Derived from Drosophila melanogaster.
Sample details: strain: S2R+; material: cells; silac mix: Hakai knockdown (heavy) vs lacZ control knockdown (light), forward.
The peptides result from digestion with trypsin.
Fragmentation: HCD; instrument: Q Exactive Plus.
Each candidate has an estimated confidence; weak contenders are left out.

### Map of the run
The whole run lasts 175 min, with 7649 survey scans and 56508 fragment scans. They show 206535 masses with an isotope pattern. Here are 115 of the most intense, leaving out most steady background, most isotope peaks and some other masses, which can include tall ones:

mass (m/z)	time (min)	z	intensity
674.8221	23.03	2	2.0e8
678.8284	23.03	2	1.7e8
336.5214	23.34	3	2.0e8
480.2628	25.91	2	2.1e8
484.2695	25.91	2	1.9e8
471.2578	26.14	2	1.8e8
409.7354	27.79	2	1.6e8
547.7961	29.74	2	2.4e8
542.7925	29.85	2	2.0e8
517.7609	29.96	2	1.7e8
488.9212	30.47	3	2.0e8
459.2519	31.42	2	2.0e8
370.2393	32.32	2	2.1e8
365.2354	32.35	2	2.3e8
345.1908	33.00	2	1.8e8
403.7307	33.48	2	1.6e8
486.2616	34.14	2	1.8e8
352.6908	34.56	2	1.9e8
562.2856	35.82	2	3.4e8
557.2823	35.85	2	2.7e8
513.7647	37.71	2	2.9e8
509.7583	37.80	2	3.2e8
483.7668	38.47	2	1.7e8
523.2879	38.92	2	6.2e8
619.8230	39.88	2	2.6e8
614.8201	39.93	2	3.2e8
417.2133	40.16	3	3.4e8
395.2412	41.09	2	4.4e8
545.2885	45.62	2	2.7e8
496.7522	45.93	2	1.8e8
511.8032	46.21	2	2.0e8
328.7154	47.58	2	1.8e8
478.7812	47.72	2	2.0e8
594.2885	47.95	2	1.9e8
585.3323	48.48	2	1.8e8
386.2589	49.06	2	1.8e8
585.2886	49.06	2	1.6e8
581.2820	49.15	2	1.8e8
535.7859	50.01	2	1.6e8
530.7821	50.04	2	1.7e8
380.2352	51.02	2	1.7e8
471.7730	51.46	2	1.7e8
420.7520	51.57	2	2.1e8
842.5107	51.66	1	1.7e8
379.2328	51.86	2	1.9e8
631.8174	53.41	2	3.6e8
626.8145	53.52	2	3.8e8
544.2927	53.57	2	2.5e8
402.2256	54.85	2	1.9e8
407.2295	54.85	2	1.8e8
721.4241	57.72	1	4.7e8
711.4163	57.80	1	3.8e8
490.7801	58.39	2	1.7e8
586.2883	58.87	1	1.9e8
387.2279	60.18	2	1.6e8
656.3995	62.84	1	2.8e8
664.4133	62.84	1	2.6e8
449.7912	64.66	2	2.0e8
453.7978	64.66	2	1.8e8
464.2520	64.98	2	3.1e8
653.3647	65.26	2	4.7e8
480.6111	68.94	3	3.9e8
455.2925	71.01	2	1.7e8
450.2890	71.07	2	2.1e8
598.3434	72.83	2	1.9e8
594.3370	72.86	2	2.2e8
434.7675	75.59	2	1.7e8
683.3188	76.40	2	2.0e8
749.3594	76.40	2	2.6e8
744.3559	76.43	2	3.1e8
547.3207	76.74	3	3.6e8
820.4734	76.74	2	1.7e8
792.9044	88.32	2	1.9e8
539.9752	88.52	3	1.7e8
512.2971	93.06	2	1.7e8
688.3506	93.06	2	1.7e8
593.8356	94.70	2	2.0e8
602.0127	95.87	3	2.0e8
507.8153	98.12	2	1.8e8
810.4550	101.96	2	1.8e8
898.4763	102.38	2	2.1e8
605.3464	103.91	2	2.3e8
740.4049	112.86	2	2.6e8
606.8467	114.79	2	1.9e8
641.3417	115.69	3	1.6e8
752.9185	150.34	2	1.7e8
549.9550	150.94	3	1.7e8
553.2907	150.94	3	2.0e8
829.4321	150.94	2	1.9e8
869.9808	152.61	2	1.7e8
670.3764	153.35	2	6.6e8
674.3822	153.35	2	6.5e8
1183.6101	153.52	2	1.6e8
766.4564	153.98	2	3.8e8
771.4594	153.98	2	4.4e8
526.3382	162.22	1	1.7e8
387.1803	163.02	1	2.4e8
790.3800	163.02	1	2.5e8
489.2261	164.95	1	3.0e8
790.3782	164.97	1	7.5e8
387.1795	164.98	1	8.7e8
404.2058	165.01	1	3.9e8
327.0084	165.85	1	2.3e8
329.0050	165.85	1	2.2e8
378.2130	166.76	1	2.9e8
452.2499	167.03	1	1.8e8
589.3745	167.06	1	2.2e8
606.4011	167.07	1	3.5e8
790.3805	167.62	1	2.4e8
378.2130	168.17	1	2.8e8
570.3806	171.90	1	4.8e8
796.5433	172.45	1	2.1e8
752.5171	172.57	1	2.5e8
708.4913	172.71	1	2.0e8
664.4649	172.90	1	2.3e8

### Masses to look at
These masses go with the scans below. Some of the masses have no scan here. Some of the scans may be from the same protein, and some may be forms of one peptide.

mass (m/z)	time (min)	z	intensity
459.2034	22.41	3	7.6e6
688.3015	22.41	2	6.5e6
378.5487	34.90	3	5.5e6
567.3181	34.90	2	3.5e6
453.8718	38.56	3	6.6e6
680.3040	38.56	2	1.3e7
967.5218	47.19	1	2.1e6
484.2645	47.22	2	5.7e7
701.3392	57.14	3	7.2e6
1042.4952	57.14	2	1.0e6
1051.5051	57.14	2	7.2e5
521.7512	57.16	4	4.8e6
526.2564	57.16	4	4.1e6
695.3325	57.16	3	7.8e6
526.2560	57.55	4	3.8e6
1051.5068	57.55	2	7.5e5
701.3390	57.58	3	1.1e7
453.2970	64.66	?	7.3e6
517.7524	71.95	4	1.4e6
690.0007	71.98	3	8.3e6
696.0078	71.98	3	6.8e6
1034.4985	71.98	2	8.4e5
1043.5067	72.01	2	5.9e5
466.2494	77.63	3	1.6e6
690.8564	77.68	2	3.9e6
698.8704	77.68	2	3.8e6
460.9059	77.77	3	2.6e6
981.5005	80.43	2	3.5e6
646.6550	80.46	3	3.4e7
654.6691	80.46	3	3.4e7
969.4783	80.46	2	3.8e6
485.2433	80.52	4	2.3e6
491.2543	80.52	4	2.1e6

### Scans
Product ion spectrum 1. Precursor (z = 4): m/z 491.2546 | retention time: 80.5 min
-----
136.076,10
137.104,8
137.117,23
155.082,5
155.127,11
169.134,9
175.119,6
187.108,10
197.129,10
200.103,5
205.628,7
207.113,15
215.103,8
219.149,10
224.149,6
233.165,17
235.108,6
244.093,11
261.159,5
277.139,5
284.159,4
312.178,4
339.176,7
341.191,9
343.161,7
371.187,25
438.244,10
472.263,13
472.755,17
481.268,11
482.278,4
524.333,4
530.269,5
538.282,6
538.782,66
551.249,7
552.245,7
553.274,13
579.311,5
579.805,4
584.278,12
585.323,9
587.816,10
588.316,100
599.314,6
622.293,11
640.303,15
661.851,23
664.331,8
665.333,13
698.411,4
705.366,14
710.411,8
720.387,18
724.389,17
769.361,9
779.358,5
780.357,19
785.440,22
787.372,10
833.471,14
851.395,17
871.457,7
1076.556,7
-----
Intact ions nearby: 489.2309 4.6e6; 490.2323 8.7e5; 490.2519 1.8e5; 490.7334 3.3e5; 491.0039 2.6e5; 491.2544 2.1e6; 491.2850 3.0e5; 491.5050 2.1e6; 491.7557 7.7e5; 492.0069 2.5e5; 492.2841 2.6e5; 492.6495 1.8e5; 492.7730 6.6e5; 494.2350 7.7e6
Peptide call: SK[+8.0142]DVDSFVDQLK[+8.0142]NEGEK[+8.0142] (0.99)
Protein: Coatomer subunit delta (deltaCOP, Q9W555)
Matched peaks: 137.117: y1-H2O; 155.127: y1; 187.108: int DV-CO; 207.113: int SF-CO; 215.103: int DV; 224.149: b2; 235.108: int SF; 244.093: int DQ; 277.139: b5++; 339.176: b3; 341.191: y3; 343.161: int VDQ; 438.244: b4; 472.263: y8-H2O++; 472.755: y8-NH3++; 481.268: y8++; 530.269: y9-NH3++; 538.782: y9++; 553.274: b5; 579.311: y10-H2O++; 579.805: y10-NH3++; 584.278: y5; 588.316: y10++; 622.293: b6-H2O; 640.303: b6; 661.851: y11++; 705.366: y12++; 720.387: y6; 769.361: b7-H2O; 787.372: b7; 833.471: y7; 1076.556: y9

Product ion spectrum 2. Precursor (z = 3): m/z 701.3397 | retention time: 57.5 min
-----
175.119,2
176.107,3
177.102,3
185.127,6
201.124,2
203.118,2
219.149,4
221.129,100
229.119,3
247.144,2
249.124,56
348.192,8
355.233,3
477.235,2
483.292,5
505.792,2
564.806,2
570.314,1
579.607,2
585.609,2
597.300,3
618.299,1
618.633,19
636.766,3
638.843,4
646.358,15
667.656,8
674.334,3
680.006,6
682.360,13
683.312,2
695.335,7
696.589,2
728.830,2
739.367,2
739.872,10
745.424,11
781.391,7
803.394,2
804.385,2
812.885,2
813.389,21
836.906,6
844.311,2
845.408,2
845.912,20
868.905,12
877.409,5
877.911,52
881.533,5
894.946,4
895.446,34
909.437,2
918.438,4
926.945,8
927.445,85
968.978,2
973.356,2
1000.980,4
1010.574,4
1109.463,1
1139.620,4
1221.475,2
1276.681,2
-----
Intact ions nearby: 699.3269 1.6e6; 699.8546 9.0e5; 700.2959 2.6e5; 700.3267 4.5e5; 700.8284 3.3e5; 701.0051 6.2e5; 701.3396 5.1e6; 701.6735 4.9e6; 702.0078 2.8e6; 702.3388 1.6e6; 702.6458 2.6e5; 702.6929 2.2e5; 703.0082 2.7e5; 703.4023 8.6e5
Peptide call: TFVEM[+15.9949]DSHEEK[+8.0142]VYQAVR[+10.0083] (0.99)
Protein: Coatomer subunit delta (deltaCOP, Q9W555)
Matched peaks: 185.127: y1; 201.124: int VE-CO; 219.149: int FV-CO; 221.129: a2; 229.119: int VE; 247.144: int FV; 249.124: b2; 348.192: b3; 355.233: y3; 477.235: b4; 483.292: y4; 505.792: y8++; 570.314: y9++; 585.609: y14+++; 618.633: y15+++; 638.843: y10++; 646.358: y5; 667.656: y16+++; 680.006: precursor-CH4SO+++; 682.360: y11++; 695.335: precursor-H2O+++; 728.830: b12++; 739.872: y12++; 745.424: y6; 781.391: y13-CH4SO++; 804.385: y13-H2O++; 813.389: y13++; 845.912: y14-CH4SO++; 868.905: y14-H2O++; 877.911: y14++; 881.533: y7; 895.446: y15-CH4SO++; 918.438: y15-H2O++; 927.445: y15++; 968.978: y16-CH4SO++; 1000.980: y16++; 1010.574: y8; 1139.620: y9; 1221.475: b10; 1276.681: y10

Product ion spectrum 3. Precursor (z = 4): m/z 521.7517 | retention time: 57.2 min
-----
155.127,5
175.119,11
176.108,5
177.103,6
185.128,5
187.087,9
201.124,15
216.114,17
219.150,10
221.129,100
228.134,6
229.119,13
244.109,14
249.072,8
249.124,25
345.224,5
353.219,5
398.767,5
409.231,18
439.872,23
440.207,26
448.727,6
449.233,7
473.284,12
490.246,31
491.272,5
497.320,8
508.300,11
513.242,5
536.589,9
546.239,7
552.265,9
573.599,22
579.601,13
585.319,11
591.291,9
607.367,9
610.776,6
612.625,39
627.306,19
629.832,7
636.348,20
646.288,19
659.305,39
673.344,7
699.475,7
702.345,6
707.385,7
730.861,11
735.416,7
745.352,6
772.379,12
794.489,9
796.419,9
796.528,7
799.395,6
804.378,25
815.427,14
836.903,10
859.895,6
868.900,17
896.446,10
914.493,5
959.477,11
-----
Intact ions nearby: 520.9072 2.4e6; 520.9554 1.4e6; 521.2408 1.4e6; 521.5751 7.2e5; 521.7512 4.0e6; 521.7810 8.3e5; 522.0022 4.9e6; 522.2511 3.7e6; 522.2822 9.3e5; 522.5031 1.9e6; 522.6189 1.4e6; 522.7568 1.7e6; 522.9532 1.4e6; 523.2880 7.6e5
Against scan 2, this peptide measures about 18.02 Da lighter. The peaks in common include scan 2's b2. Moved by the same mass, divided by the ion's charge: that scan's y10++ to 629.832, y11++ to 673.344, y12++ to 730.861, y13++ to 804.378, y14++ to 868.900.
Peptide call: TFVEM[+15.9949]DSHEEKVYQAVR (0.99)
Protein: Coatomer subunit delta (deltaCOP, Q9W555)
Matched peaks: 175.119: y1; 221.129: a2; 249.124: b2; 345.224: y3; 449.233: y11+++; 473.284: y4; 536.589: y13+++; 579.601: y14+++; 612.625: y15+++; 629.832: y10++; 636.348: y5; 673.344: y11++; 730.861: y12++; 735.416: y6; 772.379: y13-CH4SO++; 804.378: y13++; 836.903: y14-CH4SO++; 859.895: y14-H2O++; 868.900: y14++

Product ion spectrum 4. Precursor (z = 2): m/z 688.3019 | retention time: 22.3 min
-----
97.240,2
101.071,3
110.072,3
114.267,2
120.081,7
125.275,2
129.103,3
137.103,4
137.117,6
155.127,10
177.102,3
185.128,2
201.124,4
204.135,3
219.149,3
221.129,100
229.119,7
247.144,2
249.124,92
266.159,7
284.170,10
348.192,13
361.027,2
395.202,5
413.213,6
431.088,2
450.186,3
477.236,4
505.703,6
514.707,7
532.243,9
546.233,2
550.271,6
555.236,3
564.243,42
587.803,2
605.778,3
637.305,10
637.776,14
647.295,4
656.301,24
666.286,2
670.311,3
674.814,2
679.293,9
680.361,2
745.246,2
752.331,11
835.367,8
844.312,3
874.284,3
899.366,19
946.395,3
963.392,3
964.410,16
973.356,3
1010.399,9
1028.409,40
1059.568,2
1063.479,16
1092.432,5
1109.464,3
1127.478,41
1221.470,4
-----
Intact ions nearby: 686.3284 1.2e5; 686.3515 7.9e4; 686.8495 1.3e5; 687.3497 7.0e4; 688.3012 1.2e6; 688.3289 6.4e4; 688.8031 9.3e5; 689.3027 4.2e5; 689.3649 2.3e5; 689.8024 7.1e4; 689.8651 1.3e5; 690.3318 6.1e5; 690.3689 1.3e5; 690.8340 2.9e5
Compared with scan 3, this peptide measures about 708.39 Da lighter. Recurring here: that scan's b2. Moved by the same mass, divided by the ion's charge: scan 3's y13++ to 450.186 (y7++ here), y14++ to 514.707 (y8++ here).
Peptide call: TFVEM[+15.9949]DSHEEK[+8.0142] (0.99)
Protein: Coatomer subunit delta (deltaCOP, Q9W555)
Matched peaks: 110.072: imm(H); 120.081: imm(F); 137.117: y1-H2O; 155.127: y1; 201.124: int VE-CO; 219.149: int FV-CO; 221.129: a2; 229.119: int VE; 247.144: int FV; 249.124: b2; 266.159: y2-H2O; 284.170: y2; 348.192: b3; 395.202: y3-H2O; 413.213: y3; 450.186: y7++; 477.236: b4; 505.703: y8-H2O++; 514.707: y8++; 532.243: y9-CH4SO++; 550.271: y4; 555.236: y9-H2O++; 564.243: y9++; 605.778: y10-CH4SO++; 637.305: y5; 637.776: y10++; 656.301: precursor-CH4SO++; 679.293: precursor-H2O++; 752.331: y6; 835.367: y7-CH4SO; 899.366: y7; 963.392: b8; 964.410: y8-CH4SO; 1010.399: y8-H2O; 1028.409: y8; 1063.479: y9-CH4SO; 1092.432: b9; 1109.464: y9-H2O; 1127.478: y9; 1221.470: b10

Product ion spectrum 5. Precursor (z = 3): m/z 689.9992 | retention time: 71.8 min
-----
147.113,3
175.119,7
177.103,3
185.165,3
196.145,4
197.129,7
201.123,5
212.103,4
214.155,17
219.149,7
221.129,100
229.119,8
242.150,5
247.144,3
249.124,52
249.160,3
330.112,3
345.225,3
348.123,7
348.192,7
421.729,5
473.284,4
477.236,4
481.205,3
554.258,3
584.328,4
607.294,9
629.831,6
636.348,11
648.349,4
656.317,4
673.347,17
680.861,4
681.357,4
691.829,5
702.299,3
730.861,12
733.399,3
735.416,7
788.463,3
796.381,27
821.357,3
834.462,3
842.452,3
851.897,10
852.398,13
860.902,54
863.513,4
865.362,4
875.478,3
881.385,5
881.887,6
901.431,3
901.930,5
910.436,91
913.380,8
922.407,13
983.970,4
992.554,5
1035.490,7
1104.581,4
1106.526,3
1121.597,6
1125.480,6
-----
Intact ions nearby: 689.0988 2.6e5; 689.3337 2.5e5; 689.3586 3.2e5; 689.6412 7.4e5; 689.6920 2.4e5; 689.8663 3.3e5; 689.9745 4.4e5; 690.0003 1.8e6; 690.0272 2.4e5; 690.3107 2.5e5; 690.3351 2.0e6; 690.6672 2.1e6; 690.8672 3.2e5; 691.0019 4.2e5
Relative to scan 3, this peptide measures about 16.00 Da lighter. Shared peaks include that scan's y1, y3, y4, y5, y6, y10++, y11++ and y12++. Shifted by that mass, divided by the ion's charge: scan 3's y13++ to 796.381, y14++ to 860.902, y15+++ to 607.294.
Peptide call: TFVEMDSHEEKVYQAVR (0.99)
Protein: Coatomer subunit delta (deltaCOP, Q9W555)
Matched peaks: 175.119: y1; 201.123: int VE-CO; 219.149: int FV-CO; 221.129: a2; 229.119: int VE; 247.144: int FV; 249.124: b2; 345.225: y3; 348.192: b3; 473.284: y4; 477.236: b4; 607.294: y15+++; 629.831: y10++; 636.348: y5; 656.317: y16+++; 673.347: y11++; 730.861: y12++; 735.416: y6; 796.381: y13++; 851.897: y14-H2O++; 852.398: y14-H2O++ iso1; 860.902: y14++; 863.513: y7; 901.431: y15-H2O++; 901.930: y15-NH3++; 910.436: y15++; 983.970: y16++; 992.554: y8; 1121.597: y9

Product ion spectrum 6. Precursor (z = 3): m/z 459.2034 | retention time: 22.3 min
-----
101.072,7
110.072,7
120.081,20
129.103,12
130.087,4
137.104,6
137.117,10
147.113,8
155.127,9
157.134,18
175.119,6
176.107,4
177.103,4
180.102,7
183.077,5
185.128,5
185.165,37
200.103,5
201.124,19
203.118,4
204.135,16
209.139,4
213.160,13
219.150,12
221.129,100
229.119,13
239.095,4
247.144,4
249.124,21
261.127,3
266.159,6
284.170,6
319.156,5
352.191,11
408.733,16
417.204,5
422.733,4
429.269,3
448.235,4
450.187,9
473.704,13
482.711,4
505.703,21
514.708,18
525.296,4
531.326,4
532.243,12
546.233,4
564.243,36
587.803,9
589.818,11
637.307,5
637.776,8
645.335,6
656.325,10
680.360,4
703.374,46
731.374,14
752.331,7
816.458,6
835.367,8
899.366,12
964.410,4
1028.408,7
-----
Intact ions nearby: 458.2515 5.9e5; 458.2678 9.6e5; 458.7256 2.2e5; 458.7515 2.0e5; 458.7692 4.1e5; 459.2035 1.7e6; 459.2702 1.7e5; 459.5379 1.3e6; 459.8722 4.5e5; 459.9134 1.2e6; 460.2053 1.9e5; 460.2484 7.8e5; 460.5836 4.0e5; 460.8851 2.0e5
Same neutral mass as scan 4, in a different charge state and at about the same time. Shared peaks include scan 4's y5, y6, y7, y7++, y8, y8++, y9++ and y10++.
Peptide call: TFVEM[+15.9949]DSHEEK[+8.0142] (0.99)
Protein: Coatomer subunit delta (deltaCOP, Q9W555)
Matched peaks: 110.072: imm(H); 120.081: imm(F); 137.117: y1-H2O; 155.127: y1; 201.124: int VE-CO; 219.150: int FV-CO; 221.129: a2; 229.119: int VE; 247.144: int FV; 249.124: b2; 266.159: y2-H2O; 284.170: y2; 319.156: y5++; 450.187: y7++; 482.711: y8-CH4SO++; 505.703: y8-H2O++; 514.708: y8++; 532.243: y9-CH4SO++; 564.243: y9++; 637.307: y5; 637.776: y10++; 752.331: y6; 835.367: y7-CH4SO; 899.366: y7; 964.410: y8-CH4SO; 1028.408: y8

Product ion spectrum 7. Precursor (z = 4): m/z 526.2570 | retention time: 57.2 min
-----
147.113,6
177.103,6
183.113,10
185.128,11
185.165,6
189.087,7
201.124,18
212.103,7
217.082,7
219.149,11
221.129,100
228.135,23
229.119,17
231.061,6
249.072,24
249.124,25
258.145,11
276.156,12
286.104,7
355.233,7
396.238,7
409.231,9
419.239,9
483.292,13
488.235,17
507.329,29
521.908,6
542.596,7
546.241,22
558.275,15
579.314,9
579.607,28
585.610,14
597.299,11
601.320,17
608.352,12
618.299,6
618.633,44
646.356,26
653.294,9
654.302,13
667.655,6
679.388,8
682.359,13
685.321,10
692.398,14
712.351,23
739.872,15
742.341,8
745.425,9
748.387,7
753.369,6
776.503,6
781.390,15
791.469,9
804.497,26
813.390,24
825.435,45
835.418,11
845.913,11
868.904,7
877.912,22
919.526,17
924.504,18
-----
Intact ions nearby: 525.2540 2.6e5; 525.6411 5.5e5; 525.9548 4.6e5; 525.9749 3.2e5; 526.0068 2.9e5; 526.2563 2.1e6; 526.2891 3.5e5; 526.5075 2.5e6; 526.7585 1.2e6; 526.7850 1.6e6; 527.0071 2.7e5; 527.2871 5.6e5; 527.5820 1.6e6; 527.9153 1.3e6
Same neutral mass as scan 2, at another charge and at about the same time. The peaks in common include scan 2's y6, y11++, y12++, y13++, y14++, y14+++, y15+++ and y16+++.
Peptide call: TFVEM[+15.9949]DSHEEK[+8.0142]VYQAVR[+10.0083] (0.99)
Protein: Coatomer subunit delta (deltaCOP, Q9W555)
Matched peaks: 185.128: y1; 221.129: a2; 249.124: b2; 355.233: y3; 483.292: y4; 542.596: y13+++; 585.610: y14+++; 618.633: y15+++; 646.356: y5; 667.655: y16+++; 682.359: y11++; 739.872: y12++; 745.425: y6; 781.390: y13-CH4SO++; 813.390: y13++; 845.913: y14-CH4SO++; 868.904: y14-H2O++; 877.912: y14++

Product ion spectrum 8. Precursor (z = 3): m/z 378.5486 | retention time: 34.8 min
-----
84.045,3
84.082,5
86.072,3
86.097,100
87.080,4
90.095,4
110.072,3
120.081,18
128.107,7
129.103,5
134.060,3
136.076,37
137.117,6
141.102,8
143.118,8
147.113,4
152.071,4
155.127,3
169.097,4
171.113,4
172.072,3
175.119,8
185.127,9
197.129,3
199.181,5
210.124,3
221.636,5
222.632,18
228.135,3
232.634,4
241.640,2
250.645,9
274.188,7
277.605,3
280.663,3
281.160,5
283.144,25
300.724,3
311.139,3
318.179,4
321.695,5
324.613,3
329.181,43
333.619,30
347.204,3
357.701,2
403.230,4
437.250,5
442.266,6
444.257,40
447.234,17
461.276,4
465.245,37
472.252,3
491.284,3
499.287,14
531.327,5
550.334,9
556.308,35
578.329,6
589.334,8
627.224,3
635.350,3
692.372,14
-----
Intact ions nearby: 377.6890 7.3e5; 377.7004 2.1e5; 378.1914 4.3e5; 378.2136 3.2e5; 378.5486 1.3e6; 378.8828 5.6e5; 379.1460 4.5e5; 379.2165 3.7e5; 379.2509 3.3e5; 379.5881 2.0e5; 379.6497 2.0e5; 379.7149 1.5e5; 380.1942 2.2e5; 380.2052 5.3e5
Peptide call: R[+10.0083]GGPSLGGIGSR[+10.0083] (0.99)
Protein: Coatomer subunit delta (deltaCOP, Q9W555)
Matched peaks: 86.097: imm(L/I); 143.118: int LG-CO; 171.113: int LG; 185.127: y1; 221.636: y4++; 228.135: int LGG; 280.663: b6-H2O++; 281.160: b3; 318.179: b7++; 329.181: y3; 403.230: b9++; 437.250: a5; 442.266: y4; 447.234: b5-H2O; 465.245: b5; 499.287: y5; 550.334: a6; 556.308: y6; 578.329: b6; 635.350: b7; 692.372: b8

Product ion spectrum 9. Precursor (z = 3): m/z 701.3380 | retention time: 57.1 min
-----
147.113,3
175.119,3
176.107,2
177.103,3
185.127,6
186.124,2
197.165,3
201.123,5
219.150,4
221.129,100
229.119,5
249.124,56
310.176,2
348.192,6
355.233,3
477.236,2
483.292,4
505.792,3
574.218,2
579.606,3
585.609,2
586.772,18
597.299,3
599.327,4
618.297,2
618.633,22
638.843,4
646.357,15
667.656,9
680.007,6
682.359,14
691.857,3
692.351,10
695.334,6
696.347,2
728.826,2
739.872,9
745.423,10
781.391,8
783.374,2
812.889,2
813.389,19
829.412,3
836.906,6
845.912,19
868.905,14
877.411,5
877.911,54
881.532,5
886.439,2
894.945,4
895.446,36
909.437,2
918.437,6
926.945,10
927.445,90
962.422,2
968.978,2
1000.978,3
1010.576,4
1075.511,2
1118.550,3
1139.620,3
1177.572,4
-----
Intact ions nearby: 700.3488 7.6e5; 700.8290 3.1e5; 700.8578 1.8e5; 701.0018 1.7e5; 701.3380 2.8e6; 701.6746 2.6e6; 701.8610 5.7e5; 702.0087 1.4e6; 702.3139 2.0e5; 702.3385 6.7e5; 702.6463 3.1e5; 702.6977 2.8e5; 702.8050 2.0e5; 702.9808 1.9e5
The same precursor as scan 2 and at about the same time. Recurring here: that scan's y12++, y13++, y14++, y14+++, y15++, y15+++, y16++ and y16+++.
Peptide call: TFVEM[+15.9949]DSHEEK[+8.0142]VYQAVR[+10.0083] (0.99)
Protein: Coatomer subunit delta (deltaCOP, Q9W555)
Matched peaks: 185.127: y1; 201.123: int VE-CO; 221.129: a2; 229.119: int VE; 249.124: b2; 348.192: b3; 355.233: y3; 477.236: b4; 483.292: y4; 505.792: y8++; 585.609: y14+++; 618.633: y15+++; 638.843: y10++; 646.357: y5; 667.656: y16+++; 680.007: precursor-CH4SO+++; 682.359: y11++; 695.334: precursor-H2O+++; 728.826: b12++; 739.872: y12++; 745.423: y6; 781.391: y13-CH4SO++; 813.389: y13++; 845.912: y14-CH4SO++; 868.905: y14-H2O++; 877.911: y14++; 881.532: y7; 895.446: y15-CH4SO++; 918.437: y15-H2O++; 927.445: y15++; 968.978: y16-CH4SO++; 1000.978: y16++; 1010.576: y8; 1139.620: y9

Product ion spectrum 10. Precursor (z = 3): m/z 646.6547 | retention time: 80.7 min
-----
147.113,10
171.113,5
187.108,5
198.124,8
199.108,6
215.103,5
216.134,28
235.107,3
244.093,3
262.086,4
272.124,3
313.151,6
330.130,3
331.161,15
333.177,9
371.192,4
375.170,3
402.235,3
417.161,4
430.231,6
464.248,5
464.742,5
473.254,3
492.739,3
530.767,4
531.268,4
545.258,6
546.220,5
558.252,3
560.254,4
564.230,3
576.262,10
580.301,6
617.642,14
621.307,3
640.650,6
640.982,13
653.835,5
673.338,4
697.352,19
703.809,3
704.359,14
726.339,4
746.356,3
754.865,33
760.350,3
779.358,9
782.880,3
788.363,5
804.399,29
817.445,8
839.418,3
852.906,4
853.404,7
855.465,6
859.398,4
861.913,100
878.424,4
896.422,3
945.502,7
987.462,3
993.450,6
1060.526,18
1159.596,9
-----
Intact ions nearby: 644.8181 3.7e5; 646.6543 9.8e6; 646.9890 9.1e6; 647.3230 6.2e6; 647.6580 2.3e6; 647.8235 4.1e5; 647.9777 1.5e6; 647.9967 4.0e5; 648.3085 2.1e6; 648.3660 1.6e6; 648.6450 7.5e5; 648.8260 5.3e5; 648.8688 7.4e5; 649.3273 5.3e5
Peptide call: SKDVDSFVDQLKNEGEK (0.99)
Protein: Coatomer subunit delta (deltaCOP, Q9W555)
Matched peaks: 147.113: y1; 187.108: int DV-CO; 198.124: b2-H2O; 199.108: b2-NH3; 215.103: int DV; 216.134: b2; 235.107: int SF; 244.093: int DQ; 313.151: b3-H2O; 330.130: int DVD; 331.161: b3; 333.177: y3; 402.235: a4; 417.161: int DVDS; 430.231: b4; 464.248: y8-H2O++; 464.742: y8-NH3++; 473.254: y8++; 530.767: y9++; 531.268: y9++ iso1; 545.258: b5; 558.252: y5-H2O; 576.262: y5; 580.301: y10++; 617.642: y16+++; 640.650: precursor-H2O+++; 640.982: precursor-NH3+++; 653.835: y11++; 673.338: b12-NH3++; 697.352: y12++; 704.359: y6; 746.356: y13-NH3++; 754.865: y13++; 779.358: b7; 804.399: y14++; 817.445: y7; 852.906: y15-H2O++; 853.404: y15-NH3++; 861.913: y15++; 878.424: b8; 896.422: b16++; 945.502: y8; 993.450: b9; 1060.526: y9; 1159.596: y10

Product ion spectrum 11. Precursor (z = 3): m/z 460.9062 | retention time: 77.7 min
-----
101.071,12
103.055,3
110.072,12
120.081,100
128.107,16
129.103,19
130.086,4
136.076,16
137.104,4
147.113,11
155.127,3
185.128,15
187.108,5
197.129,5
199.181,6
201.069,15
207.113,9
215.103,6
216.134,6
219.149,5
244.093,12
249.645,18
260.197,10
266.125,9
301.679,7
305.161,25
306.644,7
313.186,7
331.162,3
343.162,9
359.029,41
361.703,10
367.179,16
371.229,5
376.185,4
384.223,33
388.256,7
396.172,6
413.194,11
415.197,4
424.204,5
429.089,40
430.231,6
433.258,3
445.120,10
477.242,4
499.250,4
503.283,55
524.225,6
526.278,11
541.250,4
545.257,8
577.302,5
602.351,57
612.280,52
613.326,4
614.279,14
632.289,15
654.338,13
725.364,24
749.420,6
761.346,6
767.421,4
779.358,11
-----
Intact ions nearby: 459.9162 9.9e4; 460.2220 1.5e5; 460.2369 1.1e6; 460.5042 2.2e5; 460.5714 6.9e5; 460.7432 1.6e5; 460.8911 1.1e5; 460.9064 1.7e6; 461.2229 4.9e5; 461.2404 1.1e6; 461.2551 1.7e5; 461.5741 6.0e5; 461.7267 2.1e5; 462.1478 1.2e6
Compared with scan 10, this peptide measures about 557.25 Da lighter. Recurring here: that scan's b2, b3, b4, b5, b7 and y1. Shifted by that mass, divided by the ion's charge: scan 10's y7 to 260.197 (y2 here), y8 to 388.256 (y3 here), y9 to 503.283 (y4 here), y10 to 602.351 (y5 here), y10++ to 301.679 (y5++ here).
Peptide call: SKDVDSFVDQLK (0.99)
Protein: Coatomer subunit delta (deltaCOP, Q9W555)
Matched peaks: 101.071: imm(Q); 120.081: imm(F); 129.103: y1-H2O; 130.086: y1-NH3; 147.113: y1; 216.134: b2; 260.197: y2; 301.679: y5++; 331.162: b3; 343.162: int VDQ; 371.229: y3-NH3; 388.256: y3; 430.231: b4; 503.283: y4; 545.257: b5; 602.351: y5; 614.279: b6-H2O; 632.289: b6; 749.420: y6; 761.346: b7-H2O; 779.358: b7

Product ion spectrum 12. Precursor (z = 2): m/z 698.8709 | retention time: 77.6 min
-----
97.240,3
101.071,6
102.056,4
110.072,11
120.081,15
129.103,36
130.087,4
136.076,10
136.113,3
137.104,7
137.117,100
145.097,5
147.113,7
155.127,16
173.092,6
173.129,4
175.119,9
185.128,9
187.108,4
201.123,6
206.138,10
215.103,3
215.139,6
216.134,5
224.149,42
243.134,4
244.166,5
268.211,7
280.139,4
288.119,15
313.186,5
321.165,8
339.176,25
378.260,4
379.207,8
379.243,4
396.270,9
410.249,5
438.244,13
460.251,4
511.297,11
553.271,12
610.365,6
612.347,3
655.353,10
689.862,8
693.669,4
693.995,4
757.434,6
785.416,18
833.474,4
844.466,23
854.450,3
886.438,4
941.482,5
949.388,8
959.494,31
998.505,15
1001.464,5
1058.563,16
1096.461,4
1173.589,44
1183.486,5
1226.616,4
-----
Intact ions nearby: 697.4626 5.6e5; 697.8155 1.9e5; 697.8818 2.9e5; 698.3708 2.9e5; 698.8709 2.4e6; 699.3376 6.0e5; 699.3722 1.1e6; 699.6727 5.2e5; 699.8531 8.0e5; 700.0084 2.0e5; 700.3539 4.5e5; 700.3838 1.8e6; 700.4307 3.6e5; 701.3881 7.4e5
Against scan 1, the neutral mass is about 565.26 Da lighter. The peaks in common include that scan's b2, b3, b4, b5 and y1. Shifted by that mass: scan 1's y7 to 268.211 (y2 here), y9 to 511.297 (y4 here).
Peptide call: SK[+8.0142]DVDSFVDQLK[+8.0142] (0.99)
Protein: Coatomer subunit delta (deltaCOP, Q9W555)
Matched peaks: 101.071: imm(Q); 120.081: imm(F); 137.117: y1-H2O; 155.127: y1; 187.108: int DV-CO; 206.138: b2-H2O; 215.103: int DV; 224.149: b2; 268.211: y2; 321.165: b3-H2O; 339.176: b3; 378.260: y3-H2O; 379.243: y3-NH3; 396.270: y3; 410.249: a4; 438.244: b4; 511.297: y4; 553.271: b5; 610.365: y5; 655.353: y11++; 689.862: precursor-H2O++; 757.434: y6; 844.466: y7; 886.438: b8; 941.482: y8-H2O; 959.494: y8; 1001.464: b9; 1058.563: y9; 1173.589: y10

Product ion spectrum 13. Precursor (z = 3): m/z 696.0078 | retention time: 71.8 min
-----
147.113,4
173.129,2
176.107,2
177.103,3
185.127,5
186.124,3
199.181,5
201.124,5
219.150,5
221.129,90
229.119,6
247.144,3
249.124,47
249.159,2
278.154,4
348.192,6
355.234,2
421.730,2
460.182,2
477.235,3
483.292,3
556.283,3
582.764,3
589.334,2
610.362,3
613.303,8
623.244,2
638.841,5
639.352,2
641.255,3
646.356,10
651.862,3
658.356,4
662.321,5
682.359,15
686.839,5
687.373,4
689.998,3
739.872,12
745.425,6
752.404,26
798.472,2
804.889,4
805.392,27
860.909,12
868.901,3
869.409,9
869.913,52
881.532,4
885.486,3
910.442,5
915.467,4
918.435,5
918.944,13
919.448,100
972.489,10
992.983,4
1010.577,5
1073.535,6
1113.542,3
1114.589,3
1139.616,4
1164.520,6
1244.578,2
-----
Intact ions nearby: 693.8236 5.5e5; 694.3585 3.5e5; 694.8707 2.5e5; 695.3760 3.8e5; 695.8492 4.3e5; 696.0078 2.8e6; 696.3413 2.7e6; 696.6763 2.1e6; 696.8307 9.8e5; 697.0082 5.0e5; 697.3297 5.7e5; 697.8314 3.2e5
Against scan 9, the neutral mass is about 15.99 Da lighter. The peaks in common include that scan's y5, y6, y7, y8, y9, y10++, y11++ and y12++. Moved by the same mass, divided by the ion's charge: scan 9's y13++ to 805.392, y14++ to 869.913, y15++ to 919.448, y15+++ to 613.303, y16++ to 992.983.
Peptide call: TFVEMDSHEEK[+8.0142]VYQAVR[+10.0083] (0.99)
Protein: Coatomer subunit delta (deltaCOP, Q9W555)
Matched peaks: 185.127: y1; 201.124: int VE-CO; 219.150: int FV-CO; 221.129: a2; 229.119: int VE; 247.144: int FV; 249.124: b2; 348.192: b3; 355.234: y3; 477.235: b4; 483.292: y4; 613.303: y15+++; 638.841: y10++; 646.356: y5; 662.321: y16+++; 682.359: y11++; 689.998: precursor-H2O+++; 739.872: y12++; 745.425: y6; 805.392: y13++; 860.909: y14-H2O++; 869.913: y14++; 881.532: y7; 910.442: y15-H2O++; 919.448: y15++; 992.983: y16++; 1010.577: y8; 1139.616: y9

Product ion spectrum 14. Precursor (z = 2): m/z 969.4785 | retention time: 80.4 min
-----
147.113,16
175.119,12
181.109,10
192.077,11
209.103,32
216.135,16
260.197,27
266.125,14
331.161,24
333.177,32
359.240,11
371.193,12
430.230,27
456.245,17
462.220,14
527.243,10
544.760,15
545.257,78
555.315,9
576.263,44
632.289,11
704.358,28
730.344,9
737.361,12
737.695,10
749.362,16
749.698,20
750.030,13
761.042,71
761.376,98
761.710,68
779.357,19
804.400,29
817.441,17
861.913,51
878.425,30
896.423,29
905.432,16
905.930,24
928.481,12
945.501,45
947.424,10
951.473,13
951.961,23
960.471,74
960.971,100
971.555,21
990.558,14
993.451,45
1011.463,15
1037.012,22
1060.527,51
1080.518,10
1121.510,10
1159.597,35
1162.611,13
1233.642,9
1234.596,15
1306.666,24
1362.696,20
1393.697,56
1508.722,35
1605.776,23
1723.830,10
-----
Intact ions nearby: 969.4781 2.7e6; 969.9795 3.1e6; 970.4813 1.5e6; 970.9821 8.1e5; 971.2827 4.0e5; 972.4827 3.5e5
The same neutral mass as scan 10, at another charge and at about the same time. Shared peaks include that scan's y5, y6, y7, y8, y9, y10, y14++ and y15++.
Peptide call: SKDVDSFVDQLKNEGEK (0.99)
Protein: Coatomer subunit delta (deltaCOP, Q9W555)
Matched peaks: 147.113: y1; 216.135: b2; 331.161: b3; 333.177: y3; 430.230: b4; 456.245: int VDQL; 462.220: y4; 527.243: b5-H2O; 545.257: b5; 576.263: y5; 632.289: b6; 704.358: y6; 779.357: b7; 804.400: y14++; 817.441: y7; 861.913: y15++; 878.425: b8; 896.423: b16++; 928.481: y8-NH3; 945.501: y8; 960.471: precursor-H2O++; 960.971: precursor-NH3++; 993.451: b9; 1060.527: y9; 1121.510: b10; 1159.597: y10; 1234.596: b11; 1306.666: y11; 1362.696: b12; 1393.697: y12; 1508.722: y13; 1605.776: b14

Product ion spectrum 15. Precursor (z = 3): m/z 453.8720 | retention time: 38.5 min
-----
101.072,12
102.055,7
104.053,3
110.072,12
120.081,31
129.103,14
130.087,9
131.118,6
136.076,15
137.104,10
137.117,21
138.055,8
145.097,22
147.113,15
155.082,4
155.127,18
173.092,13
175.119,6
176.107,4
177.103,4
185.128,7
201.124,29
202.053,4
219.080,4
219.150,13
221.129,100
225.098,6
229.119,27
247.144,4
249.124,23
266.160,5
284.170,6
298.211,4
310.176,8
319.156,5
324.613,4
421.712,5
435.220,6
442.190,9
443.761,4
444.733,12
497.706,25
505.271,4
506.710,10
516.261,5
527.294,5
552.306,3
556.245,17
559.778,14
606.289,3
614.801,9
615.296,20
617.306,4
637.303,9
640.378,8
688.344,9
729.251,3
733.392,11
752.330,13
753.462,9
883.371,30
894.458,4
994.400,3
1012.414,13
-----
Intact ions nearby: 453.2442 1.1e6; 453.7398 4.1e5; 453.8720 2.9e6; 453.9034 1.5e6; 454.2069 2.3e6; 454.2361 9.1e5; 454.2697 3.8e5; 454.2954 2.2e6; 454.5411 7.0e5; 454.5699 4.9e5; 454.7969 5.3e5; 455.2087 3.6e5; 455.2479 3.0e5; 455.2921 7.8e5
Against scan 6, this peptide measures about 15.99 Da lighter. The peaks in common include that scan's b2, y1, y2, y5, y5++ and y6. Shifted by that mass, divided by the ion's charge: scan 6's y7 to 883.371, y7++ to 442.190, y8 to 1012.414, y8++ to 506.710, y9++ to 556.245.
Peptide call: TFVEMDSHEEK[+8.0142] (0.99)
Protein: Coatomer subunit delta (deltaCOP, Q9W555)
Matched peaks: 102.055: imm(E); 104.053: imm(M); 110.072: imm(H); 120.081: imm(F); 137.117: y1-H2O; 155.127: y1; 201.124: int VE-CO; 219.150: int FV-CO; 221.129: a2; 225.098: int SH; 229.119: int VE; 247.144: int FV; 249.124: b2; 266.160: y2-H2O; 284.170: y2; 319.156: y5++; 442.190: y7++; 497.706: y8-H2O++; 506.710: y8++; 556.245: y9++; 637.303: y5; 752.330: y6; 883.371: y7; 994.400: y8-H2O; 1012.414: y8

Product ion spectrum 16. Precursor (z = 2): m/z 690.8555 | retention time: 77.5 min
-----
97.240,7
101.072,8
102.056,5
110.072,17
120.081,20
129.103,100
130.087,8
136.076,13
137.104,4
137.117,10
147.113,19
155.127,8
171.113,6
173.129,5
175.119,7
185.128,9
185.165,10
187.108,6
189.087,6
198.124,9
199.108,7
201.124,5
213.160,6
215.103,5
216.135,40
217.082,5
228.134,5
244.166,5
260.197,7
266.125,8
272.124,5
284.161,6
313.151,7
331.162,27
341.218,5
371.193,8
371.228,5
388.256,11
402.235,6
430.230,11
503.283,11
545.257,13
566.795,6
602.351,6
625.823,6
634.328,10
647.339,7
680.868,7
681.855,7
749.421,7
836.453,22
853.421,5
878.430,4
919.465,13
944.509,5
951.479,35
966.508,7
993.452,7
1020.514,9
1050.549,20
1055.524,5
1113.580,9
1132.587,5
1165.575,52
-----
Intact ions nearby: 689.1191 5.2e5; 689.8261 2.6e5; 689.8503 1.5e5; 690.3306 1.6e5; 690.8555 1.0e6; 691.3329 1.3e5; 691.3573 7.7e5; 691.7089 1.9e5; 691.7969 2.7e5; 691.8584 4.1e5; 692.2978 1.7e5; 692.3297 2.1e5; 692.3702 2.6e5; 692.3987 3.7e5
Same neutral mass as scan 11, in a different charge state and at about the same time. The peaks in common include scan 11's b4, b5, y1, y2, y3, y4, y5 and y6.
Peptide call: SKDVDSFVDQLK (0.99)
Protein: Coatomer subunit delta (deltaCOP, Q9W555)
Matched peaks: 101.072: imm(Q); 120.081: imm(F); 129.103: y1-H2O; 130.087: y1-NH3; 147.113: y1; 187.108: int DV-CO; 198.124: b2-H2O; 199.108: b2-NH3; 215.103: int DV; 216.135: b2; 260.197: y2; 313.151: b3-H2O; 331.162: b3; 371.228: y3-NH3; 388.256: y3; 402.235: a4; 430.230: b4; 503.283: y4; 545.257: b5; 602.351: y5; 647.339: y11++; 681.855: precursor-H2O++; 749.421: y6; 836.453: y7; 878.430: b8; 951.479: y8; 993.452: b9; 1050.549: y9; 1165.575: y10

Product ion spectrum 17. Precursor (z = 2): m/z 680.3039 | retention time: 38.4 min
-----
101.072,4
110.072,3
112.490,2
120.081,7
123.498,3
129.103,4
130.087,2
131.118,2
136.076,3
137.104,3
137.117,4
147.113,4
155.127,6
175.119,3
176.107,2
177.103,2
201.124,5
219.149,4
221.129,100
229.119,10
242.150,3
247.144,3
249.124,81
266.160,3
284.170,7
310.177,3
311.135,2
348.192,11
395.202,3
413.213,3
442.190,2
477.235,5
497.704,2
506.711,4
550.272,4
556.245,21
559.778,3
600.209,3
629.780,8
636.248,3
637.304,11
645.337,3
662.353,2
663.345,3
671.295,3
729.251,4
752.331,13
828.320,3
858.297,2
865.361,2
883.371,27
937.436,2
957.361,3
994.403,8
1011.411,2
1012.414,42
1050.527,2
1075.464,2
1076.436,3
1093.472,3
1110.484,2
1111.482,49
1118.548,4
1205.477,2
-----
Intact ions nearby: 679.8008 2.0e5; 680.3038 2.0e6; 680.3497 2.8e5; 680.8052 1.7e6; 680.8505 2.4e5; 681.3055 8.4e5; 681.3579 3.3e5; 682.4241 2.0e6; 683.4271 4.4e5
Same neutral mass as scan 15, in a different charge state and at about the same time. The peaks in common include that scan's y2, y5, y6, y7, y7++, y8, y8++ and y9++.
Peptide call: TFVEMDSHEEK[+8.0142] (0.99)
Protein: Coatomer subunit delta (deltaCOP, Q9W555)
Matched peaks: 110.072: imm(H); 120.081: imm(F); 137.117: y1-H2O; 155.127: y1; 201.124: int VE-CO; 219.149: int FV-CO; 221.129: a2; 229.119: int VE; 247.144: int FV; 249.124: b2; 266.160: y2-H2O; 284.170: y2; 348.192: b3; 395.202: y3-H2O; 413.213: y3; 442.190: y7++; 477.235: b4; 497.704: y8-H2O++; 506.711: y8++; 550.272: y4; 556.245: y9++; 629.780: y10++; 637.304: y5; 671.295: precursor-H2O++; 752.331: y6; 865.361: y7-H2O; 883.371: y7; 994.403: y8-H2O; 1012.414: y8; 1076.436: b9; 1093.472: y9-H2O; 1111.482: y9; 1205.477: b10

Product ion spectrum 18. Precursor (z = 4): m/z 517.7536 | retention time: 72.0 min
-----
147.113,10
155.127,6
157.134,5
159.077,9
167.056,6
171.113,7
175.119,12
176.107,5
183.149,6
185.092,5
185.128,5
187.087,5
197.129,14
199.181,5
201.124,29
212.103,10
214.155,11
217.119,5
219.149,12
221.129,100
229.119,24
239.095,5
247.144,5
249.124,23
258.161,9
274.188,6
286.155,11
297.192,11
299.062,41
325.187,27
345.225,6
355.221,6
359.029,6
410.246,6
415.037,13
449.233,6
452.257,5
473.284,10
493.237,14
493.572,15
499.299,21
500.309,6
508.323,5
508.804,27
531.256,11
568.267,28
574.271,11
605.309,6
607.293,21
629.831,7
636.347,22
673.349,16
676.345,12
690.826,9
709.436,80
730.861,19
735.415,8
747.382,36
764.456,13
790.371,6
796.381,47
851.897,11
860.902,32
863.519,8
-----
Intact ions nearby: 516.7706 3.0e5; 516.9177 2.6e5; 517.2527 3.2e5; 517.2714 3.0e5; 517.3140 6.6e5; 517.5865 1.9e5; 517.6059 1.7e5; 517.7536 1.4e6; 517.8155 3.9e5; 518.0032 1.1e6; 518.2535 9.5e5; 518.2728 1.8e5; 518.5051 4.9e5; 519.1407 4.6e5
Same neutral mass as scan 5, at another charge and at about the same time. The peaks in common include scan 5's y5, y6, y10++, y11++, y12++, y13++, y14++ and y15+++.
Peptide call: TFVEMDSHEEKVYQAVR (0.99)
Protein: Coatomer subunit delta (deltaCOP, Q9W555)
Matched peaks: 175.119: y1; 221.129: a2; 249.124: b2; 274.188: y2; 345.225: y3; 449.233: y11+++; 473.284: y4; 531.256: y13+++; 574.271: y14+++; 607.293: y15+++; 629.831: y10++; 636.347: y5; 673.349: y11++; 730.861: y12++; 735.415: y6; 796.381: y13++; 851.897: y14-H2O++; 860.902: y14++

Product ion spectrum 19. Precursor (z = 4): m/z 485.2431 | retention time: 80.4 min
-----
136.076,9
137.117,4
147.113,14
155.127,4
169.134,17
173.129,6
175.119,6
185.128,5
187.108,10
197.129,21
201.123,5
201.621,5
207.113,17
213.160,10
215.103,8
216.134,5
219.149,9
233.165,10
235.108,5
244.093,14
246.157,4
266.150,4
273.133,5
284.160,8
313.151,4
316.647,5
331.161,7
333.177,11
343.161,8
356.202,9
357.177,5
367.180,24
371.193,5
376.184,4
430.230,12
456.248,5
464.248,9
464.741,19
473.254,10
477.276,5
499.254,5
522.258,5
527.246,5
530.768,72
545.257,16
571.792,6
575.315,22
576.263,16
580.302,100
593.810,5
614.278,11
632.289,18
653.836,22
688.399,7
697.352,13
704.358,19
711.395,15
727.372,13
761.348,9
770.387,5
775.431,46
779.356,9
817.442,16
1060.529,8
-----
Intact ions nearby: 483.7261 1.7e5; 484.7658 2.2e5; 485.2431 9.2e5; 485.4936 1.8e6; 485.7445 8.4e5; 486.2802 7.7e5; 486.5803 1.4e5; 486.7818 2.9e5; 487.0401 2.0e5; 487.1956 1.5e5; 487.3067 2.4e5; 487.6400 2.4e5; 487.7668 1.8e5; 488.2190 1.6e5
Same neutral mass as scan 14, at another charge and at about the same time. The peaks in common include that scan's b6, b7, y1, y3, y5, y6, y7 and y9.
Peptide call: SKDVDSFVDQLKNEGEK (0.99)
Protein: Coatomer subunit delta (deltaCOP, Q9W555)
Matched peaks: 147.113: y1; 187.108: int DV-CO; 207.113: int SF-CO; 215.103: int DV; 216.134: b2; 235.108: int SF; 244.093: int DQ; 273.133: b5++; 313.151: b3-H2O; 316.647: b6++; 331.161: b3; 333.177: y3; 343.161: int VDQ; 357.177: int DQL; 430.230: b4; 456.248: int VDQL; 464.248: y8-H2O++; 464.741: y8-NH3++; 473.254: y8++; 522.258: y9-NH3++; 527.246: b5-H2O; 530.768: y9++; 545.257: b5; 571.792: y10-NH3++; 576.263: y5; 580.302: y10++; 614.278: b6-H2O; 632.289: b6; 653.836: y11++; 697.352: y12++; 704.358: y6; 761.348: b7-H2O; 779.356: b7; 817.442: y7; 1060.529: y9

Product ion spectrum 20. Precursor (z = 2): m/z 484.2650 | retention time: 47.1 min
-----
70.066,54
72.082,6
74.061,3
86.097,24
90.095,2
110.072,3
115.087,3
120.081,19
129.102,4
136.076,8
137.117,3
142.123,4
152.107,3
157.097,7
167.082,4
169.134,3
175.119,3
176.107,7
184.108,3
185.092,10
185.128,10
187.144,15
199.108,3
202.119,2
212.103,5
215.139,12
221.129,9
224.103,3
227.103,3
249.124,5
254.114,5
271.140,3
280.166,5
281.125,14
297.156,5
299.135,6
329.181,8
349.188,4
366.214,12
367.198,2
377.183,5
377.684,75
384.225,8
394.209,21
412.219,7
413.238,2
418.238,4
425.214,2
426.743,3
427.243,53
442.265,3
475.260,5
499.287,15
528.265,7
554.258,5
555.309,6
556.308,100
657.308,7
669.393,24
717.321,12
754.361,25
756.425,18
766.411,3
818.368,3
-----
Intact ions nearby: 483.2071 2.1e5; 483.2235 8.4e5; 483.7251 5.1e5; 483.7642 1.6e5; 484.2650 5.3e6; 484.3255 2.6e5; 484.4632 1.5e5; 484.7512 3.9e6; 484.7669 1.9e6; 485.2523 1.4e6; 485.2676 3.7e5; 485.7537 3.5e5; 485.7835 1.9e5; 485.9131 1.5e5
Compared with scan 8, the neutral mass is about 166.11 Da lighter. Shared peaks include scan 8's y1, y3, y4, y5 and y6. Moved by the same mass: that scan's b5 to 299.135 (b4 here), b6 to 412.219 (b5 here).
Peptide call: GGPSLGGIGSR[+10.0083] (0.99)
Protein: Coatomer subunit delta (deltaCOP, Q9W555)
Matched peaks: 70.066: imm(P); 86.097: imm(L/I); 157.097: int PS-CO; 167.082: int PS-H2O; 184.108: a3; 185.092: int PS; 185.128: y1; 212.103: b3; 271.140: a4; 281.125: b4-H2O; 299.135: b4; 329.181: y3; 384.225: a5; 394.209: b5-H2O; 412.219: b5; 418.238: y9-H2O++; 427.243: y9++; 442.265: y4; 475.260: precursor-H2O++; 499.287: y5; 556.308: y6; 669.393: y7; 756.425: y8

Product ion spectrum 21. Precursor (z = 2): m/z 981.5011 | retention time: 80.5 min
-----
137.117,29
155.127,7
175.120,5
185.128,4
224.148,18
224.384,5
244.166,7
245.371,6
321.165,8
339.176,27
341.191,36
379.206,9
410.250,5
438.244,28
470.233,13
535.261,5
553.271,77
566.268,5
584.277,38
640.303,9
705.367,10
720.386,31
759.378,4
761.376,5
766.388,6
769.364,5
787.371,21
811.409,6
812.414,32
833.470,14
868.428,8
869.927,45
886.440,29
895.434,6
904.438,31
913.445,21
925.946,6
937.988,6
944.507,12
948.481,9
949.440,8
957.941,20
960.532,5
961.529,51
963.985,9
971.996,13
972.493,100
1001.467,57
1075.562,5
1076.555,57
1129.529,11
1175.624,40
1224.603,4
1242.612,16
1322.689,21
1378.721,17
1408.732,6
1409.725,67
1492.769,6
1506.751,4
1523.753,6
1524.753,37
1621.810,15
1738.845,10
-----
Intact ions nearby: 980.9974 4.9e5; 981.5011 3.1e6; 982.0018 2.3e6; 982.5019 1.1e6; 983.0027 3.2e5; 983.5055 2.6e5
The same neutral mass as scan 1, in a different charge state and at about the same time. Shared peaks include scan 1's b7, y1, y3, y5, y6, y7, y9 and y12++.
Peptide call: SK[+8.0142]DVDSFVDQLK[+8.0142]NEGEK[+8.0142] (0.99)
Protein: Coatomer subunit delta (deltaCOP, Q9W555)
Matched peaks: 137.117: y1-H2O; 155.127: y1; 224.148: b2; 321.165: b3-H2O; 339.176: b3; 341.191: y3; 410.250: a4; 438.244: b4; 470.233: y4; 535.261: b5-H2O; 553.271: b5; 566.268: y5-H2O; 584.277: y5; 640.303: b6; 705.367: y12++; 720.386: y6; 759.378: a7; 769.364: b7-H2O; 787.371: b7; 811.409: b14++; 812.414: y14++; 833.470: y7; 868.428: b8-H2O; 869.927: y15++; 886.440: b8; 895.434: b16-H2O++; 904.438: b16++; 937.988: y16++; 944.507: y8-NH3; 961.529: y8; 972.493: precursor-H2O++; 1001.467: b9; 1076.555: y9; 1129.529: b10; 1175.624: y10; 1224.603: b11-H2O; 1242.612: b11; 1322.689: y11; 1378.721: b12; 1409.725: y12; 1492.769: b13; 1506.751: y13-H2O; 1524.753: y13; 1621.810: b14; 1738.845: y15

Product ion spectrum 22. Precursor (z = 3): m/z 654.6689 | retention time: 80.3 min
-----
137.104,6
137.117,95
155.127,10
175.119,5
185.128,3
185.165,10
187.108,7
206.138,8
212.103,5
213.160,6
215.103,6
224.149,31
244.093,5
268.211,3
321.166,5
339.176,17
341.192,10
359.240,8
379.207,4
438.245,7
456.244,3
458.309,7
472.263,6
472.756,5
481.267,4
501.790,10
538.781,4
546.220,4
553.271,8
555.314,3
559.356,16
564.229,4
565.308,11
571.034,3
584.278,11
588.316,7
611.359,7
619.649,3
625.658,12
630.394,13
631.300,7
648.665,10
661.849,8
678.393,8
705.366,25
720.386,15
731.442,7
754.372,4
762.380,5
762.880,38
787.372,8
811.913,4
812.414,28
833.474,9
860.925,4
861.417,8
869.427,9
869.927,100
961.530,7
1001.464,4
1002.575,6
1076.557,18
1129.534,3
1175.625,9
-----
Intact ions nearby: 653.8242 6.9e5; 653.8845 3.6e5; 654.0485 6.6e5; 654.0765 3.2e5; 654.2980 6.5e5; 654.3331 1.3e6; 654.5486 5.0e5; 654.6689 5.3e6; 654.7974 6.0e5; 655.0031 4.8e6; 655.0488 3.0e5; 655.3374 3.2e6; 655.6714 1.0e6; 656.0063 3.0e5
The same neutral mass as scan 21, at another charge and at about the same time. The peaks in common include that scan's y6, y7, y8, y9, y10, y12++, y14++ and y15++.
Peptide call: SK[+8.0142]DVDSFVDQLK[+8.0142]NEGEK[+8.0142] (0.99)
Protein: Coatomer subunit delta (deltaCOP, Q9W555)
Matched peaks: 137.117: y1-H2O; 155.127: y1; 187.108: int DV-CO; 206.138: b2-H2O; 215.103: int DV; 224.149: b2; 244.093: int DQ; 321.166: b3-H2O; 339.176: b3; 341.192: y3; 438.245: b4; 456.244: int VDQL; 472.263: y8-H2O++; 472.756: y8-NH3++; 481.267: y8++; 538.781: y9++; 553.271: b5; 584.278: y5; 588.316: y10++; 625.658: y16+++; 648.665: precursor-H2O+++; 661.849: y11++; 705.366: y12++; 720.386: y6; 754.372: y13-NH3++; 762.880: y13++; 787.372: b7; 812.414: y14++; 833.474: y7; 860.925: y15-H2O++; 861.417: y15-NH3++; 869.927: y15++; 961.530: y8; 1001.464: b9; 1076.557: y9; 1129.534: b10; 1175.625: y10

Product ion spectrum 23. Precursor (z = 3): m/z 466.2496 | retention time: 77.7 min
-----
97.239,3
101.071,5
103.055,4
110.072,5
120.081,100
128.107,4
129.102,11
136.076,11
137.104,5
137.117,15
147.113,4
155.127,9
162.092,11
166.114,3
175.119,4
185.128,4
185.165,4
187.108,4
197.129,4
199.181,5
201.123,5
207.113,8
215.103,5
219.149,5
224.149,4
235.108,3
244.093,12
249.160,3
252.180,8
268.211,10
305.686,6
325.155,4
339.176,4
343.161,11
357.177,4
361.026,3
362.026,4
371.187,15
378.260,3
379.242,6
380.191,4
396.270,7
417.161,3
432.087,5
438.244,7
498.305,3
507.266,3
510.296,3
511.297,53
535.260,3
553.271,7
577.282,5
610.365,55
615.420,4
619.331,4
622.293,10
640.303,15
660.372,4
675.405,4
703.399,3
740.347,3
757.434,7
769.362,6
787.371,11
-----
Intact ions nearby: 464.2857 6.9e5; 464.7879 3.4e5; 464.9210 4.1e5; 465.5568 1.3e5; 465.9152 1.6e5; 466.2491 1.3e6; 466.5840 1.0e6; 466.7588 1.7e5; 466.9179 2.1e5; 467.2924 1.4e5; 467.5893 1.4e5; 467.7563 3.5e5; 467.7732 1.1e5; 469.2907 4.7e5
The same neutral mass as scan 12, in a different charge state and at about the same time. The peaks in common include scan 12's b4, b5, y1, y2, y3, y4, y5 and y6.
Peptide call: SK[+8.0142]DVDSFVDQLK[+8.0142] (0.99)
Protein: Coatomer subunit delta (deltaCOP, Q9W555)
Matched peaks: 101.071: imm(Q); 120.081: imm(F); 137.117: y1-H2O; 155.127: y1; 187.108: int DV-CO; 207.113: int SF-CO; 215.103: int DV; 224.149: b2; 235.108: int SF; 244.093: int DQ; 268.211: y2; 305.686: y5++; 339.176: b3; 343.161: int VDQ; 357.177: int DQL; 378.260: y3-H2O; 379.242: y3-NH3; 396.270: y3; 417.161: int DVDS; 438.244: b4; 511.297: y4; 535.260: b5-H2O; 553.271: b5; 610.365: y5; 622.293: b6-H2O; 640.303: b6; 757.434: y6; 769.362: b7-H2O; 787.371: b7

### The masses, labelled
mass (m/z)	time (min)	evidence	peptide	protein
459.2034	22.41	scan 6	TFVEM[+15.9949]DSHEEK[+8.0142]	deltaCOP
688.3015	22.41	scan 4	TFVEM[+15.9949]DSHEEK[+8.0142]	deltaCOP
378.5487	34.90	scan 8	R[+10.0083]GGPSLGGIGSR[+10.0083]	deltaCOP
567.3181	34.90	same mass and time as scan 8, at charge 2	R[+10.0083]GGPSLGGIGSR[+10.0083]	deltaCOP
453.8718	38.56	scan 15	TFVEMDSHEEK[+8.0142]	deltaCOP
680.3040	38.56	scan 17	TFVEMDSHEEK[+8.0142]	deltaCOP
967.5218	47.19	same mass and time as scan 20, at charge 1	GGPSLGGIGSR[+10.0083]	deltaCOP
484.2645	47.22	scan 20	GGPSLGGIGSR[+10.0083]	deltaCOP
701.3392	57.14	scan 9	TFVEM[+15.9949]DSHEEK[+8.0142]VYQAVR[+10.0083]	deltaCOP
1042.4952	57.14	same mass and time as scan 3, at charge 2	TFVEM[+15.9949]DSHEEKVYQAVR	deltaCOP
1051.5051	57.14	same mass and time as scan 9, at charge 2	TFVEM[+15.9949]DSHEEK[+8.0142]VYQAVR[+10.0083]	deltaCOP
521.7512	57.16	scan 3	TFVEM[+15.9949]DSHEEKVYQAVR	deltaCOP
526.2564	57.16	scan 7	TFVEM[+15.9949]DSHEEK[+8.0142]VYQAVR[+10.0083]	deltaCOP
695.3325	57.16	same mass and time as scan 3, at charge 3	TFVEM[+15.9949]DSHEEKVYQAVR	deltaCOP
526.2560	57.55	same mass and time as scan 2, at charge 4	TFVEM[+15.9949]DSHEEK[+8.0142]VYQAVR[+10.0083]	deltaCOP
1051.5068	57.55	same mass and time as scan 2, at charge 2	TFVEM[+15.9949]DSHEEK[+8.0142]VYQAVR[+10.0083]	deltaCOP
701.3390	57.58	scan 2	TFVEM[+15.9949]DSHEEK[+8.0142]VYQAVR[+10.0083]	deltaCOP
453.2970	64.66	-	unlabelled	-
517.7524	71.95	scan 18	TFVEMDSHEEKVYQAVR	deltaCOP
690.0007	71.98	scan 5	TFVEMDSHEEKVYQAVR	deltaCOP
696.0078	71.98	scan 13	TFVEMDSHEEK[+8.0142]VYQAVR[+10.0083]	deltaCOP
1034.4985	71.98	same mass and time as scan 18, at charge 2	TFVEMDSHEEKVYQAVR	deltaCOP
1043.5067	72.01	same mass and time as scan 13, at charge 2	TFVEMDSHEEK[+8.0142]VYQAVR[+10.0083]	deltaCOP
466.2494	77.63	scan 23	SK[+8.0142]DVDSFVDQLK[+8.0142]	deltaCOP
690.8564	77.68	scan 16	SKDVDSFVDQLK	deltaCOP
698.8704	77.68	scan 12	SK[+8.0142]DVDSFVDQLK[+8.0142]	deltaCOP
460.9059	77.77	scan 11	SKDVDSFVDQLK	deltaCOP
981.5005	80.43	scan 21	SK[+8.0142]DVDSFVDQLK[+8.0142]NEGEK[+8.0142]	deltaCOP
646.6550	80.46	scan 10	SKDVDSFVDQLKNEGEK	deltaCOP
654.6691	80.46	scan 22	SK[+8.0142]DVDSFVDQLK[+8.0142]NEGEK[+8.0142]	deltaCOP
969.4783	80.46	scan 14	SKDVDSFVDQLKNEGEK	deltaCOP
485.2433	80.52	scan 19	SKDVDSFVDQLKNEGEK	deltaCOP
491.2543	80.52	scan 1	SK[+8.0142]DVDSFVDQLK[+8.0142]NEGEK[+8.0142]	deltaCOP

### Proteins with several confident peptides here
- Scans 1, 2, 3, 4, 5, 6, 7, 8, 9, 10, 11, 12, 13, 14, 15, 16, 17, 18, 19, 20, 21, 22 and 23: 6 peptides of Coatomer subunit delta (deltaCOP, Q9W555). These scans cover residues 132-148, 176-187 and 242-258 of its 532 residues.